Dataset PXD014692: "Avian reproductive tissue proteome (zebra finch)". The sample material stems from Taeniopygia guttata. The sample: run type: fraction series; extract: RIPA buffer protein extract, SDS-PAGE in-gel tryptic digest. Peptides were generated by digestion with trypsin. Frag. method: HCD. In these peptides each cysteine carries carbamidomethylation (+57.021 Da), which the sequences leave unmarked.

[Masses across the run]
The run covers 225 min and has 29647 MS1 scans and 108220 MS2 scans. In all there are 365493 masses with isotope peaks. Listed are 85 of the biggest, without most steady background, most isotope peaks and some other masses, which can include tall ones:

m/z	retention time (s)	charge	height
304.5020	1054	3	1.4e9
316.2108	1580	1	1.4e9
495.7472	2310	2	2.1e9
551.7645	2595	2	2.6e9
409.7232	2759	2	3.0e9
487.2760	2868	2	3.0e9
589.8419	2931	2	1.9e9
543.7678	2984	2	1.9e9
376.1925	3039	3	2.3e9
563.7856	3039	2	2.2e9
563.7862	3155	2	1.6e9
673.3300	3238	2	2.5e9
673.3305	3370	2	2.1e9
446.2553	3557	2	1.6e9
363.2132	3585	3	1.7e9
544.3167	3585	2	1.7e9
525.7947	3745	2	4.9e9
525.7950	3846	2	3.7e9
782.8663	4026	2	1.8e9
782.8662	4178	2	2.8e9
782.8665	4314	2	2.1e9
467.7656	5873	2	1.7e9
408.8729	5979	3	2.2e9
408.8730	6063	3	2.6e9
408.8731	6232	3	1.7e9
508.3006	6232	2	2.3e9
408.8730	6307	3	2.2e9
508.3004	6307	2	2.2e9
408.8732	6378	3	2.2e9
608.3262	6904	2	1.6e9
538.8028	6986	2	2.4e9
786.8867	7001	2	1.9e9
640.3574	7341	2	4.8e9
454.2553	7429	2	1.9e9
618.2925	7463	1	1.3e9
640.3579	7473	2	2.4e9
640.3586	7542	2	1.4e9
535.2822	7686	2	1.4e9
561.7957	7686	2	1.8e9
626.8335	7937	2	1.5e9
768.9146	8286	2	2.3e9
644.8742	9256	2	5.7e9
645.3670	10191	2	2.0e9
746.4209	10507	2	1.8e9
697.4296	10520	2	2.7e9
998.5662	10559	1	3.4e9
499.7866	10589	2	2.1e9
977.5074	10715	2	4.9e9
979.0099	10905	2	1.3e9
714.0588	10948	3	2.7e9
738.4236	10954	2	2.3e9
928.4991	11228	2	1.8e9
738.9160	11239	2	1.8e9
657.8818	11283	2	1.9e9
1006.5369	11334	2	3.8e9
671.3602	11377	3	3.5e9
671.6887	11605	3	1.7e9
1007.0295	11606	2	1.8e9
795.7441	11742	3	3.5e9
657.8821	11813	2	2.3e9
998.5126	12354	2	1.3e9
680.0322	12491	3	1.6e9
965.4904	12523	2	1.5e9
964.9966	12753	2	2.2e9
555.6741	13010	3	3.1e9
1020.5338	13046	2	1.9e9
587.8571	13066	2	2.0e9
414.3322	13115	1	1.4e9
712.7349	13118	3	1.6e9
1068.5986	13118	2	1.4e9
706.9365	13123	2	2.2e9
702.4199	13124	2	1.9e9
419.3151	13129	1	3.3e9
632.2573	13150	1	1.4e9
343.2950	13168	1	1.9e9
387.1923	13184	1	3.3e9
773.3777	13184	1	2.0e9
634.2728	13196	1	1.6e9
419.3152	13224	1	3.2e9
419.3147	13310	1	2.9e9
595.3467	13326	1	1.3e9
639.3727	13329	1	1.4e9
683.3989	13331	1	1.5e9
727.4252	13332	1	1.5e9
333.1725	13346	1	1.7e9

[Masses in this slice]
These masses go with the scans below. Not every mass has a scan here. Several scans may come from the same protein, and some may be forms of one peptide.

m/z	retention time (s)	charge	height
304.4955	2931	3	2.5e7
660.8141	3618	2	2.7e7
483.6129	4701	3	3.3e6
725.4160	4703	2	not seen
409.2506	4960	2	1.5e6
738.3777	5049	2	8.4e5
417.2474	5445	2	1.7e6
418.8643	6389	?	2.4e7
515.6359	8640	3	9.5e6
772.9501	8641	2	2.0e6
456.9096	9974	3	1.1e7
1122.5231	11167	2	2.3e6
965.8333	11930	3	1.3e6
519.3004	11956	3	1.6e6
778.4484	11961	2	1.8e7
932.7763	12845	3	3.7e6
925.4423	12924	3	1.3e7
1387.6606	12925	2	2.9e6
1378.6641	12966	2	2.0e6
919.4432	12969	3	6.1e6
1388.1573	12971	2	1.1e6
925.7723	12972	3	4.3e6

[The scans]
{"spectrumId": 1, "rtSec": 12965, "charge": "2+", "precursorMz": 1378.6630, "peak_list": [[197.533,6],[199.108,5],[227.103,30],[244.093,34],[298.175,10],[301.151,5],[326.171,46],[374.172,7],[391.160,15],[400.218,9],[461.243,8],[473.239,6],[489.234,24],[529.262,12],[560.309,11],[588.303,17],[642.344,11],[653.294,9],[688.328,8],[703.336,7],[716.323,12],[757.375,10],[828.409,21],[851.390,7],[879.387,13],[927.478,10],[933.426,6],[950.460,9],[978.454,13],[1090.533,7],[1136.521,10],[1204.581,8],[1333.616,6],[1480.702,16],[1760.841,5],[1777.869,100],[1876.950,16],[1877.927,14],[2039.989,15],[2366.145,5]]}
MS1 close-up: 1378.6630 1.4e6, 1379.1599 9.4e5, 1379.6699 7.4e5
Interpretation: DEFPEVYVPTVFENYVADIEVD[Dehydrated]GK
How sure: 85%
Next best: none close
Labelled peaks:
| m/z | ion |
|---|---|
| 199.11 | int. PT |
| 227.10 | int. PE |
| 244.09 | int. EN |
| 298.18 | int. VPT |
| 301.15 | y3 |
| 326.17 | int. PEV |
| 374.17 | int. EFP |
| 391.16 | int. FEN |
| 400.22 | y4 |
| 473.24 | int. FPEV |
| 489.23 | int. PEVY |
| 529.26 | y5 |
| 588.30 | int. PEVYV |
| 642.34 | y6 |
| 688.33 | int. PTVFEN |
| 757.38 | y7 |
| 828.41 | y8 |
| 927.48 | y9 |
| 1090.53 | y10 |
| 1204.58 | y11 |
| 1333.62 | y12 |
| 1480.70 | y13 |
| 1760.84 | y16-NH3 |
| 1777.87 | y16 |
| 1876.95 | y17 |
| 2039.99 | y18 |

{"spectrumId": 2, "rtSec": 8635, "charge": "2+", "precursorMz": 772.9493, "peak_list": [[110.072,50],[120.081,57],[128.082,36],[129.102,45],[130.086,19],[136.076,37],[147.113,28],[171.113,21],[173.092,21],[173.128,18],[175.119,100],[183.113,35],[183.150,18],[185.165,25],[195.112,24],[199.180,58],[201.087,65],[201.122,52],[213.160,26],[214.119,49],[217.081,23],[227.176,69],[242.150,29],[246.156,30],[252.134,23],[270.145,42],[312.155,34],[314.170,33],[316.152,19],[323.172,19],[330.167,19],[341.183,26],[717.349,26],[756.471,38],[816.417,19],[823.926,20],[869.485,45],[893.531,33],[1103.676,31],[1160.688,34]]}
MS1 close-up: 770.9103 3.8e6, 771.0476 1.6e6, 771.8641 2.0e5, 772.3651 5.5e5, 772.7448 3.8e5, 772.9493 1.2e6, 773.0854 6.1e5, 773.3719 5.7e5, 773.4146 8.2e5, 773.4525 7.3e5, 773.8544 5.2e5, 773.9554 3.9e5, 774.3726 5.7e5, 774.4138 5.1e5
Interpretation: AELAGPLHALQVVAR
How sure: 99%
Next best: none close
Labelled peaks:
| m/z | ion |
|---|---|
| 110.07 | H immonium |
| 173.09 | a2 |
| 175.12 | y1 |
| 201.09 | b2 |
| 242.15 | int. LAG |
| 246.16 | y2 |
| 314.17 | b3 |
| 756.47 | y7 |
| 893.53 | y8 |
| 1103.68 | y10 |
| 1160.69 | y11 |

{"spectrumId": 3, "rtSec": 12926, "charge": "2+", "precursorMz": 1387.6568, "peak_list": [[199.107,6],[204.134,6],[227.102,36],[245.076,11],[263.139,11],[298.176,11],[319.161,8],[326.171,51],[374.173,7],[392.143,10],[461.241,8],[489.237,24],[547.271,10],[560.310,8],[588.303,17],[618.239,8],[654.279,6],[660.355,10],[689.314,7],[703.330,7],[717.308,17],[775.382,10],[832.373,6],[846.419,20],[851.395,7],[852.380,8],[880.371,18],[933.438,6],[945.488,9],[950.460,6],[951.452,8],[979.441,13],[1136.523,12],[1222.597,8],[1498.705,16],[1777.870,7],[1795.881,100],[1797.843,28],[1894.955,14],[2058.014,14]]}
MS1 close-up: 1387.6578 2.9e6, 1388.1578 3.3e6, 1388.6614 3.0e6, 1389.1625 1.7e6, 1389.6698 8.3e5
Compared with scan 1, this peptide measures about 17.99 Da heavier. Moved by the same mass: that scan's y13 to 1498.71, y16 to 1795.88, y17 to 1894.96, y18 to 2058.01.
Interpretation: DEFPEVYVPTVFENYVADIEVDGK
How sure: 99%
Next best: none close
Labelled peaks:
| m/z | ion |
|---|---|
| 199.11 | int. PT |
| 204.13 | y2 |
| 227.10 | int. PE |
| 245.08 | b2 |
| 263.14 | int. VY |
| 298.18 | int. VPT |
| 319.16 | y3 |
| 326.17 | int. PEV |
| 374.17 | int. EFP |
| 392.14 | b3 |
| 461.24 | int. YVPT |
| 489.24 | int. PEVY |
| 547.27 | y5 |
| 588.30 | int. PEVYV |
| 618.24 | b5 |
| 660.36 | y6 |
| 689.31 | a6 |
| 717.31 | b6 |
| 775.38 | y7 |
| 846.42 | y8 |
| 852.38 | a7 |
| 880.37 | b7 |
| 945.49 | y9 |
| 979.44 | b8 |
| 1222.60 | y11 |
| 1498.71 | y13 |
| 1777.87 | y16-H2O |
| 1795.88 | y16 |
| 1894.96 | y17 |
| 2058.01 | y18 |

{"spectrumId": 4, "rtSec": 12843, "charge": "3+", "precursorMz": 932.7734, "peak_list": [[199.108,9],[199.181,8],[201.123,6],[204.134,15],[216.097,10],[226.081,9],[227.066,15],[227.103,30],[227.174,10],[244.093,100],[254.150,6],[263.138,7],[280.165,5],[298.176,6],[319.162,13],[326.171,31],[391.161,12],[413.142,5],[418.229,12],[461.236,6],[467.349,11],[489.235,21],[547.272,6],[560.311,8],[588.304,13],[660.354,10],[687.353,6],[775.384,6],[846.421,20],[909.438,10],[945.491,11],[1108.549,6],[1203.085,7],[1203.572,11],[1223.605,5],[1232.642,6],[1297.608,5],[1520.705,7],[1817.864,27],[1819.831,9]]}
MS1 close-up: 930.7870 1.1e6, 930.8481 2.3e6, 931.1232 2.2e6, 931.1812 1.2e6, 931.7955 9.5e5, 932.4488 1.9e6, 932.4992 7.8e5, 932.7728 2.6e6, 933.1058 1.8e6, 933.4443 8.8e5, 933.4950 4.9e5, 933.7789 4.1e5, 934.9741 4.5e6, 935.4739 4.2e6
Compared with scan 3, the neutral mass is about 22.00 Da heavier. The peaks in common include scan 3's y2, y3, y5, y6, y7, y8 and y9. Moved by the same mass: that scan's y13 to 1520.71, y16 to 1817.86.
Interpretation: DEFPEVYVPTVFENYVADIEVDGK plus a sodium ion in place of a proton (+21.982 Da), site not determined
How sure: 90%
Next best: none close
Labelled peaks:
| m/z | ion |
|---|---|
| 204.13 | y2 |
| 227.07 | b2-H2O |
| 280.17 | int. VPT-H2O |
| 298.18 | int. VPT |
| 319.16 | y3 |
| 326.17 | int. PEV |
| 413.14 | int. FE[Cation:Na]N |
| 418.23 | y4 |
| 461.24 | int. YVPT |
| 489.24 | int. PEVY |
| 547.27 | y5 |
| 588.30 | int. PEVYV |
| 660.35 | y6 |
| 775.38 | y7 |
| 846.42 | y8 |
| 909.44 | y16 2+ |
| 945.49 | y9 |
| 1108.55 | y10 |
| 1203.09 | y21 2+ |
| 1520.71 | y13 |
| 1817.86 | y16 |

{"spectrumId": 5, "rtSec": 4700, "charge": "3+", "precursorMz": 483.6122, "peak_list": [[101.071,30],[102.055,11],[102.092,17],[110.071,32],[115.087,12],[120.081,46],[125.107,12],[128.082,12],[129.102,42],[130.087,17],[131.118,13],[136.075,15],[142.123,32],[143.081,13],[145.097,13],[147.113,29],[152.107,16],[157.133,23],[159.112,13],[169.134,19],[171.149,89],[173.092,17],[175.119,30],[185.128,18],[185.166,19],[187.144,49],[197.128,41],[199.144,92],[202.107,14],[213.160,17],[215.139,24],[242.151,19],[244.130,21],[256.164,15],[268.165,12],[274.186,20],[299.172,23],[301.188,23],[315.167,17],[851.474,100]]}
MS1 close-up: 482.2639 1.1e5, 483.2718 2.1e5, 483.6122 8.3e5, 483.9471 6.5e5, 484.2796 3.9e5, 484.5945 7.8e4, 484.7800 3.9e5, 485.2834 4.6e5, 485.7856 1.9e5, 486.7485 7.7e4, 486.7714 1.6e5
Interpretation: LTAALQPTHLEVR
How sure: 90%
Next best: none close
Labelled peaks:
| m/z | ion |
|---|---|
| 101.07 | Q immonium |
| 102.06 | E immonium |
| 110.07 | H immonium |
| 175.12 | y1 |
| 187.14 | a2 |
| 197.13 | b2-H2O |
| 215.14 | b2 |
| 244.13 | int. TAA |
| 256.16 | int. AAL |
| 268.17 | b3-H2O |
| 274.19 | y2 |
| 851.47 | y7 |

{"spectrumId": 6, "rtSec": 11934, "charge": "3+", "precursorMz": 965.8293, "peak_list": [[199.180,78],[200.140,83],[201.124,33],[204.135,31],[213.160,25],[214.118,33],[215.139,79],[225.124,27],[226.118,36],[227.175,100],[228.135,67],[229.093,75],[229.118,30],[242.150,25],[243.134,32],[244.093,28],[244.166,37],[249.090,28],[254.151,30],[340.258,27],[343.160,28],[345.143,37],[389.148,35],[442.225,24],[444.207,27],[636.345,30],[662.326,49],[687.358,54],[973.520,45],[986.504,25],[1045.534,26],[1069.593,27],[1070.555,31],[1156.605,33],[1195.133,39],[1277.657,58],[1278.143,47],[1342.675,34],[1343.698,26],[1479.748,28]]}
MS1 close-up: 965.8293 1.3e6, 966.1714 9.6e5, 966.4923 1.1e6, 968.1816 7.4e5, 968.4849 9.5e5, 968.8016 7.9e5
Interpretation: SATM[Oxidation]VAAYLIQLHHWSPQEAIEAIAK with an M+1 precursor
How sure: 50%
Next best: SATM[Oxidation]VAAYLIQ[Deamidated]LHHWSPQEAIEAIAK [10%]
Labelled peaks (best match):
| m/z | ion |
|---|---|
| 200.14 | y2-H2O |
| 201.12 | y2-NH3 |
| 343.16 | b4-CH4SO |
| 389.15 | b4-H2O |
| 442.23 | b5-CH4SO |
| 1069.59 | y10 |
| 1156.61 | y11 |
| 1195.13 | y21 2+ |
| 1342.68 | y12 |
| 1479.75 | y13 |

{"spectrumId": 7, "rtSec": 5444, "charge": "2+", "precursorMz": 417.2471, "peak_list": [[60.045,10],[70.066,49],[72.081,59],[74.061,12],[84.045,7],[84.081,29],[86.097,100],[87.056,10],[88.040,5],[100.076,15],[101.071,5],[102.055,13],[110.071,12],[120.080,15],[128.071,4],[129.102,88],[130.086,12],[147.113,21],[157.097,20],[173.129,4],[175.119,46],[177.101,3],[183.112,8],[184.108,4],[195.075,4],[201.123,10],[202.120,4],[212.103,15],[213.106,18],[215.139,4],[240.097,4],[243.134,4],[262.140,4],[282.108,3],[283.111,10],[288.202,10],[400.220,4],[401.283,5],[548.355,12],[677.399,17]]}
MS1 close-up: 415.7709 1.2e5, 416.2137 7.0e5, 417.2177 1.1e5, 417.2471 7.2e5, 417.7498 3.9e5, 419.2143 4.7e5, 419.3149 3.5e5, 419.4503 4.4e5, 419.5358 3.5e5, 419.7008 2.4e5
Interpretation: GVEFILR
How sure: 80%
Next best: none close
Labelled peaks:
| m/z | ion |
|---|---|
| 72.08 | V immonium |
| 84.05 | E-H2O immonium |
| 86.10 | L/I immonium |
| 102.06 | E immonium |
| 120.08 | F immonium |
| 129.10 | a2 |
| 157.10 | b2 |
| 175.12 | y1 |
| 288.20 | y2 |
| 401.28 | y3 |
| 548.36 | y4 |
| 677.40 | y5 |

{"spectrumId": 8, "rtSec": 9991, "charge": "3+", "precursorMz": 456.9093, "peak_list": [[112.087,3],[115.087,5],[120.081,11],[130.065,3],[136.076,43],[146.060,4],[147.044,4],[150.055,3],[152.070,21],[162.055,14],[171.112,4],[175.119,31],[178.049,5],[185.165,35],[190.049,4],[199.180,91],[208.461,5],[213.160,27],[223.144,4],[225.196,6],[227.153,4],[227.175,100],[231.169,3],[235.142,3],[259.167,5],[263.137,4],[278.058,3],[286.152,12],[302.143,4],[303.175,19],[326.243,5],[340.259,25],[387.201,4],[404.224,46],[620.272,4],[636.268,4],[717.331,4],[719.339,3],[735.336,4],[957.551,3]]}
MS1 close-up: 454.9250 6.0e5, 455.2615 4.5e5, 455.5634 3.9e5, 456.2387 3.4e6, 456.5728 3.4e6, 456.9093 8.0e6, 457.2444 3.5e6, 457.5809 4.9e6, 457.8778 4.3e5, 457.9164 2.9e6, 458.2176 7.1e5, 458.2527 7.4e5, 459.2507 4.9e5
Interpretation: unknown

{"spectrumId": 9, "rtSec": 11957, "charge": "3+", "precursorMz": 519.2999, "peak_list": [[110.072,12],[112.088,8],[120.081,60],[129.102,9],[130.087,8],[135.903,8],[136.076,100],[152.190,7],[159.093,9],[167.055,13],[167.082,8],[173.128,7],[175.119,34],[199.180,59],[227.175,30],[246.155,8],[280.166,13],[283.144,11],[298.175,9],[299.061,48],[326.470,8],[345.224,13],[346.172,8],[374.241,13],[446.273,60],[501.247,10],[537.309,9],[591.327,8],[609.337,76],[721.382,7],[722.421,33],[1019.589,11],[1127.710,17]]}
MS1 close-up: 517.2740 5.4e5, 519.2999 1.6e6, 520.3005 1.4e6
Interpretation: LLFYPSLLYTVAR
How sure: 99%
Next best: none close
Labelled peaks:
| m/z | ion |
|---|---|
| 112.09 | R-NH3 immonium |
| 120.08 | F immonium |
| 136.08 | Y immonium |
| 175.12 | y1 |
| 199.18 | a2 |
| 227.18 | b2 |
| 246.16 | y2 |
| 280.17 | int. PSL-H2O |
| 298.18 | int. PSL |
| 345.22 | y3 |
| 374.24 | b3 |
| 446.27 | y4 |
| 537.31 | b4 |
| 591.33 | y5-H2O |
| 609.34 | y5 |
| 721.38 | b6 |
| 722.42 | y6 |
| 1019.59 | y9 |

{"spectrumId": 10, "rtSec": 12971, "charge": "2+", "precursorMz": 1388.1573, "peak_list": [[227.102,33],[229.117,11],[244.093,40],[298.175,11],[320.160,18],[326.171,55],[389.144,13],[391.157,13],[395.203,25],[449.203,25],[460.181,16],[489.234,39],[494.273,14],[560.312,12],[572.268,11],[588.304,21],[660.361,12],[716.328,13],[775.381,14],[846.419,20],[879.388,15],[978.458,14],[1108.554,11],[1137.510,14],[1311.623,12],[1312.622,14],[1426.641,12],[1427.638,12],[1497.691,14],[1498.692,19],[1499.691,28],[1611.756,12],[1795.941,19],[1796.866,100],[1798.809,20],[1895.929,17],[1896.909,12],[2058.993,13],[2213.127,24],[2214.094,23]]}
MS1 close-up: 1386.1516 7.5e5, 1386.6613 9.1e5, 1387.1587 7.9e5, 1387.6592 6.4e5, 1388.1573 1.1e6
Compared with scan 3, the neutral mass is about 1.00 Da heavier. Recurring here: scan 3's y6, y7 and y8. Moved by the same mass: that scan's y13 to 1499.69, y16 to 1796.87, y17 to 1895.93, y18 to 2058.99.
Interpretation: DEFPEVYVPTVFEN[Deamidated]YVADIEVDGK
How sure: 85%
Next best: none close
Labelled peaks:
| m/z | ion |
|---|---|
| 298.18 | int. VPT |
| 326.17 | int. PEV |
| 449.20 | int. N[Deamidated]YVA |
| 489.23 | int. PEVY |
| 588.30 | int. PEVYV |
| 660.36 | y6 |
| 775.38 | y7 |
| 846.42 | y8 |
| 1108.55 | y10 |
| 1499.69 | y13 |
| 1796.87 | y16 |
| 1895.93 | y17 |
| 2058.99 | y18 |

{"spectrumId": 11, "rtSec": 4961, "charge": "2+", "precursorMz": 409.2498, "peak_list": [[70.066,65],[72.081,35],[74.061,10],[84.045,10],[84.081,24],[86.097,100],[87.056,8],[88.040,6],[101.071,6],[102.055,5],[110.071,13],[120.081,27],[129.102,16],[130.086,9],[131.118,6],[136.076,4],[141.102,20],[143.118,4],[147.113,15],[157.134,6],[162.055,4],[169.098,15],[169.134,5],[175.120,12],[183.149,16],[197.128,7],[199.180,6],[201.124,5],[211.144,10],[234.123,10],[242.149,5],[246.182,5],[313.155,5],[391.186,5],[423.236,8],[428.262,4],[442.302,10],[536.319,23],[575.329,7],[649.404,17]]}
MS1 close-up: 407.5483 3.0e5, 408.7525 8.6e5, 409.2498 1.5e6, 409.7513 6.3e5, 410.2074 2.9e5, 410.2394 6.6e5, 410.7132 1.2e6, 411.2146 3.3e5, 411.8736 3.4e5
Interpretation: APLLTFR
How sure: 95%
Next best: none close
Labelled peaks:
| m/z | ion |
|---|---|
| 70.07 | P immonium |
| 74.06 | T immonium |
| 86.10 | L/I immonium |
| 120.08 | F immonium |
| 141.10 | a2 |
| 169.10 | b2 |
| 175.12 | y1 |
| 183.15 | int. PL-CO |
| 211.14 | int. PL |
| 423.24 | y3 |
| 536.32 | y4 |
| 649.40 | y5 |

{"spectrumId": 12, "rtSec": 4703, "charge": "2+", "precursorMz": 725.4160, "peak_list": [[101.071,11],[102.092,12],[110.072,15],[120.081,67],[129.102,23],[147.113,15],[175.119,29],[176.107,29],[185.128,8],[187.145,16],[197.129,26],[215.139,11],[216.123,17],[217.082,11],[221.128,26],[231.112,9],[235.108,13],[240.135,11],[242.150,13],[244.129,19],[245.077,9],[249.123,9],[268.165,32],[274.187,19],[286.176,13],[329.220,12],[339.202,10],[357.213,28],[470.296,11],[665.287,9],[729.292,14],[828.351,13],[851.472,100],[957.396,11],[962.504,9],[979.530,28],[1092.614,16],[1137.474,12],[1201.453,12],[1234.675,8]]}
Interpretation: LTAALQPTHLEVR with an M+1 precursor
How sure: 99%
Next best: none close
Labelled peaks:
| m/z | ion |
|---|---|
| 101.07 | Q immonium |
| 110.07 | H immonium |
| 175.12 | y1 |
| 185.13 | int. AL |
| 187.15 | a2 |
| 197.13 | b2-H2O |
| 215.14 | b2 |
| 242.15 | int. LQ |
| 244.13 | int. TAA |
| 268.17 | b3-H2O |
| 274.19 | y2 |
| 286.18 | b3 |
| 329.22 | a4 |
| 339.20 | b4-H2O |
| 357.21 | b4 |
| 470.30 | b5 |
| 851.47 | y7 |
| 962.50 | y8-NH3 |
| 979.53 | y8 |
| 1092.61 | y9 |

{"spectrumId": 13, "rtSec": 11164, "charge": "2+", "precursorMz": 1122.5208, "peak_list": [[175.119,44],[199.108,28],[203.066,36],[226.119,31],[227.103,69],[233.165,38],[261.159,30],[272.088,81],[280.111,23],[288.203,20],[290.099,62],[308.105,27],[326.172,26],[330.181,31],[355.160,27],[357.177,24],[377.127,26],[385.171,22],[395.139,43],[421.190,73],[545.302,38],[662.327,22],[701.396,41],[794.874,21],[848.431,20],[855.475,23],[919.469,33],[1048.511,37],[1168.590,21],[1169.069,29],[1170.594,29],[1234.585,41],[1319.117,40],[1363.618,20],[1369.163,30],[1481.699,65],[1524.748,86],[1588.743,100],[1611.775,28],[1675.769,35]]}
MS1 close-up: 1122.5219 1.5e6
Interpretation: FLCFSPQEWEAM[Oxidation]GVEQLR with an M+1 precursor
How sure: 99%
Next best: none close
Labelled peaks:
| m/z | ion |
|---|---|
| 175.12 | y1 |
| 233.17 | a2 |
| 261.16 | b2 |
| 288.20 | y2 |
| 355.16 | int. PQE |
| 357.18 | int. VEQ |
| 377.13 | int. CFS-H2O |
| 395.14 | int. CFS |
| 421.19 | b3 |
| 545.30 | y4 |
| 701.40 | y6 |
| 794.87 | y13 2+ |
| 848.43 | y7 |
| 919.47 | y8 |
| 1048.51 | y9 |
| 1170.59 | y10-CH4SO |
| 1234.59 | y10 |
| 1363.62 | y11 |
| 1524.75 | y13-CH4SO |
| 1588.74 | y13 |
| 1611.78 | y14-CH4SO |
| 1675.77 | y14 |

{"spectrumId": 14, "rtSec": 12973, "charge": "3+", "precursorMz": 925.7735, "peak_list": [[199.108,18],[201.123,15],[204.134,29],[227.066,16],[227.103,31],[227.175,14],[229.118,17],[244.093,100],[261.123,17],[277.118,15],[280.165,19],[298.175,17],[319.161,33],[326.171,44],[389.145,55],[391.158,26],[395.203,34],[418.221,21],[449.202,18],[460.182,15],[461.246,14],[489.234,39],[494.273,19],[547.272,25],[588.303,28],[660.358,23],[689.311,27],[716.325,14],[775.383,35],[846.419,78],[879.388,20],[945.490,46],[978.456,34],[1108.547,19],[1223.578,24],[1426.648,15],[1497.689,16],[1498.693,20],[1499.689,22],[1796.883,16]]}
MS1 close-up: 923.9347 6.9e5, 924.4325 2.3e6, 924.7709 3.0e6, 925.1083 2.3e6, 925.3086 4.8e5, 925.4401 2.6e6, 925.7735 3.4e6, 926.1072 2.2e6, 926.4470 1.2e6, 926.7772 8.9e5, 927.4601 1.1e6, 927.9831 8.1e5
The same neutral mass as scan 10, at another charge and at about the same time. The peaks in common include scan 10's y6, y7, y8, y10 and y13.
Interpretation: DEFPEVYVPTVFEN[Deamidated]YVADIEVDGK
How sure: 85%
Next best: DEFPEVYVPTVFENYVADIEVDGK with an M+1 precursor [10%]
Labelled peaks (best match):
| m/z | ion |
|---|---|
| 204.13 | y2 |
| 227.07 | b2-H2O |
| 280.17 | int. VPT-H2O |
| 298.18 | int. VPT |
| 319.16 | y3 |
| 326.17 | int. PEV |
| 449.20 | int. N[Deamidated]YVA |
| 489.23 | int. PEVY |
| 547.27 | y5 |
| 588.30 | int. PEVYV |
| 660.36 | y6 |
| 689.31 | int. PTVFEN[Deamidated] |
| 775.38 | y7 |
| 846.42 | y8 |
| 945.49 | y9 |
| 1108.55 | y10 |
| 1223.58 | y11 |
| 1499.69 | y13 |

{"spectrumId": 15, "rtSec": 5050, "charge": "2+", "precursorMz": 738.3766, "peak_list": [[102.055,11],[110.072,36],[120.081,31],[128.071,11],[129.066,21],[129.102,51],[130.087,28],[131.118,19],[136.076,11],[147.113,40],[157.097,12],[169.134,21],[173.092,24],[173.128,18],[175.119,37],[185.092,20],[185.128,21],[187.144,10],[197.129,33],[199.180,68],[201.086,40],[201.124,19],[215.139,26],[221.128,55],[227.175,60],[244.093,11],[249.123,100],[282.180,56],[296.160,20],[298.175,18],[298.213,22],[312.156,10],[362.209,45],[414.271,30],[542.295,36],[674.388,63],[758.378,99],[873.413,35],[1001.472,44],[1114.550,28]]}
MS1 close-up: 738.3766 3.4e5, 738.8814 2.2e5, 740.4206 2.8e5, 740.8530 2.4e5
Interpretation: TFLLQDPETQQR
How sure: 99%
Next best: none close
Labelled peaks:
| m/z | ion |
|---|---|
| 102.06 | E immonium |
| 120.08 | F immonium |
| 175.12 | y1 |
| 221.13 | a2 |
| 249.12 | b2 |
| 362.21 | b3 |
| 758.38 | y6 |
| 873.41 | y7 |
| 1001.47 | y8 |
| 1114.55 | y9 |

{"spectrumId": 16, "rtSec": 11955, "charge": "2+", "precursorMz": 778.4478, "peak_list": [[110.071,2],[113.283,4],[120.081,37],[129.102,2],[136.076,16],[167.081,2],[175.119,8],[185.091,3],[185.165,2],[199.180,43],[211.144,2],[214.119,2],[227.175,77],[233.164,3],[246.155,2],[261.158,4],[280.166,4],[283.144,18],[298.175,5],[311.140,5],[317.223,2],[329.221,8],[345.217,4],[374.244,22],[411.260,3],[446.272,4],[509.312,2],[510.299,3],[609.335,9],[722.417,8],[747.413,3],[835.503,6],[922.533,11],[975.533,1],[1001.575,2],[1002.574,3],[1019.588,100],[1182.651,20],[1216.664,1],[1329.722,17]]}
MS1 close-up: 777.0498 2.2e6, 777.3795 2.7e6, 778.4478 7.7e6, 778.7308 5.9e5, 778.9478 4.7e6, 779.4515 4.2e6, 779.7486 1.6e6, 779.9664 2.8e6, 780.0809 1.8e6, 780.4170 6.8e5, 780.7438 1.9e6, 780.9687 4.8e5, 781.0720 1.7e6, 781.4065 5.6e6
Same neutral mass as scan 9, at another charge and at about the same time. The peaks in common include scan 9's b2, b3, y1, y2, y4, y5, y6 and y9.
Interpretation: LLFYPSLLYTVAR
How sure: 99%
Next best: none close
Labelled peaks:
| m/z | ion |
|---|---|
| 120.08 | F immonium |
| 136.08 | Y immonium |
| 167.08 | int. PS-H2O |
| 175.12 | y1 |
| 185.09 | int. PS |
| 199.18 | a2 |
| 227.18 | b2 |
| 233.16 | int. LF-CO |
| 246.16 | y2 |
| 261.16 | int. LF |
| 280.17 | int. PSL-H2O |
| 283.14 | int. FY-CO |
| 298.18 | int. PSL |
| 311.14 | int. FY |
| 374.24 | b3 |
| 411.26 | int. PSLL |
| 446.27 | y4 |
| 510.30 | y9 2+ |
| 609.34 | y5 |
| 722.42 | y6 |
| 835.50 | y7 |
| 922.53 | y8 |
| 1001.58 | y9-H2O |
| 1002.57 | y9-H2O isotope |
| 1019.59 | y9 |
| 1182.65 | y10 |
| 1329.72 | y11 |

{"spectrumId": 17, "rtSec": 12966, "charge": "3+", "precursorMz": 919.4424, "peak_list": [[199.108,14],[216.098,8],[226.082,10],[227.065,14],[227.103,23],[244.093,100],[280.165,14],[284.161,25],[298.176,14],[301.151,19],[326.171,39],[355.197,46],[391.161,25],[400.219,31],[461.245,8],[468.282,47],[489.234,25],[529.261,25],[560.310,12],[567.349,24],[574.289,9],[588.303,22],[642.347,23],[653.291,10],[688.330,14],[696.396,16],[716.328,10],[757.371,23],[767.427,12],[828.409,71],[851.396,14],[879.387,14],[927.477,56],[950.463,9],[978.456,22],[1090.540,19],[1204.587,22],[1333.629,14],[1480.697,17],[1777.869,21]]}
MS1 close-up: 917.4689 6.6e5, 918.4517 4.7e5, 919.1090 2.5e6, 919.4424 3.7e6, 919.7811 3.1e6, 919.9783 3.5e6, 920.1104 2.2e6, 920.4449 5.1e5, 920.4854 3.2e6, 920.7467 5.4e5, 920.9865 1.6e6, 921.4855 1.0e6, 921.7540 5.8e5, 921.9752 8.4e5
Same neutral mass as scan 1, in a different charge state and at about the same time. The peaks in common include that scan's y7, y8, y9, y10, y11, y12, y13 and y16.
Interpretation: DEFPEVYVPTVFENYVADIEVD[Dehydrated]GK
How sure: 85%
Next best: none close
Labelled peaks:
| m/z | ion |
|---|---|
| 227.07 | b2-H2O |
| 280.17 | int. VPT-H2O |
| 298.18 | int. VPT |
| 301.15 | y3 |
| 326.17 | int. PEV |
| 391.16 | int. FEN |
| 400.22 | y4 |
| 489.23 | int. PEVY |
| 529.26 | y5 |
| 574.29 | int. PTVFE |
| 588.30 | int. PEVYV |
| 642.35 | y6 |
| 688.33 | int. PTVFEN |
| 757.37 | y7 |
| 828.41 | y8 |
| 927.48 | y9 |
| 1090.54 | y10 |
| 1204.59 | y11 |
| 1333.63 | y12 |
| 1480.70 | y13 |
| 1777.87 | y16 |

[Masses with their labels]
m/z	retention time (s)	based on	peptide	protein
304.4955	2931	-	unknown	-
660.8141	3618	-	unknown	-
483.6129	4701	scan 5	LTAALQPTHLEVR	BOLA1
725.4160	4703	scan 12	LTAALQPTHLEVR with an M+1 precursor	BOLA1
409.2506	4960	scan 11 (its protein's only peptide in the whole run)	APLLTFR	Uncharacterized protein (A0A674HSC4) (rests on one peptide)
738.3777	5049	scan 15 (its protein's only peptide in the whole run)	TFLLQDPETQQR	SHMT2 (rests on one peptide)
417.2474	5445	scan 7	GVEFILR (uncertain)	PTPMT1, if the peptide is right
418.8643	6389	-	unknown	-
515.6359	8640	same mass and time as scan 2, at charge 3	AELAGPLHALQVVAR	BOLA1
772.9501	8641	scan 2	AELAGPLHALQVVAR	BOLA1
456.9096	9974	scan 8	unknown	-
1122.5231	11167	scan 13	FLCFSPQEWEAM[Oxidation]GVEQLR with an M+1 precursor	PTPMT1
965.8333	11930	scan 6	SATM[Oxidation]VAAYLIQLHHWSPQEAIEAIAK with an M+1 precursor (uncertain)	PTPMT1, if the peptide is right
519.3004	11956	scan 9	LLFYPSLLYTVAR	PTPMT1
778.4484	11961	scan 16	LLFYPSLLYTVAR	PTPMT1
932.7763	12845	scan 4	DEFPEVYVPTVFENYVADIEVDGK + a sodium ion in place of a proton (+21.982 Da) (site open)	RHOB
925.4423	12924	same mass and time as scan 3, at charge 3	DEFPEVYVPTVFENYVADIEVDGK	RHOB
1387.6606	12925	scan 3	DEFPEVYVPTVFENYVADIEVDGK	RHOB
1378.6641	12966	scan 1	DEFPEVYVPTVFENYVADIEVD[Dehydrated]GK	RHOB
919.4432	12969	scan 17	DEFPEVYVPTVFENYVADIEVD[Dehydrated]GK	RHOB
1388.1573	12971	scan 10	DEFPEVYVPTVFEN[Deamidated]YVADIEVDGK	RHOB
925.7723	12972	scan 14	DEFPEVYVPTVFEN[Deamidated]YVADIEVDGK	RHOB

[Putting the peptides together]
- Scans 2, 5 and 12: 2 peptides of BolA family member 1 (BOLA1, B5G4P4). These scans cover residues 22-34 and 77-91 of its 131 residues.
- Scans 9, 13 and 16: 2 peptides of Phosphatidylglycerophosphatase and protein-tyrosine phosphatase 1 (PTPMT1, H0ZJD0). These scans cover residues 98-110 and 162-179 of its 275 residues. Scans 6 and 7 may belong here too.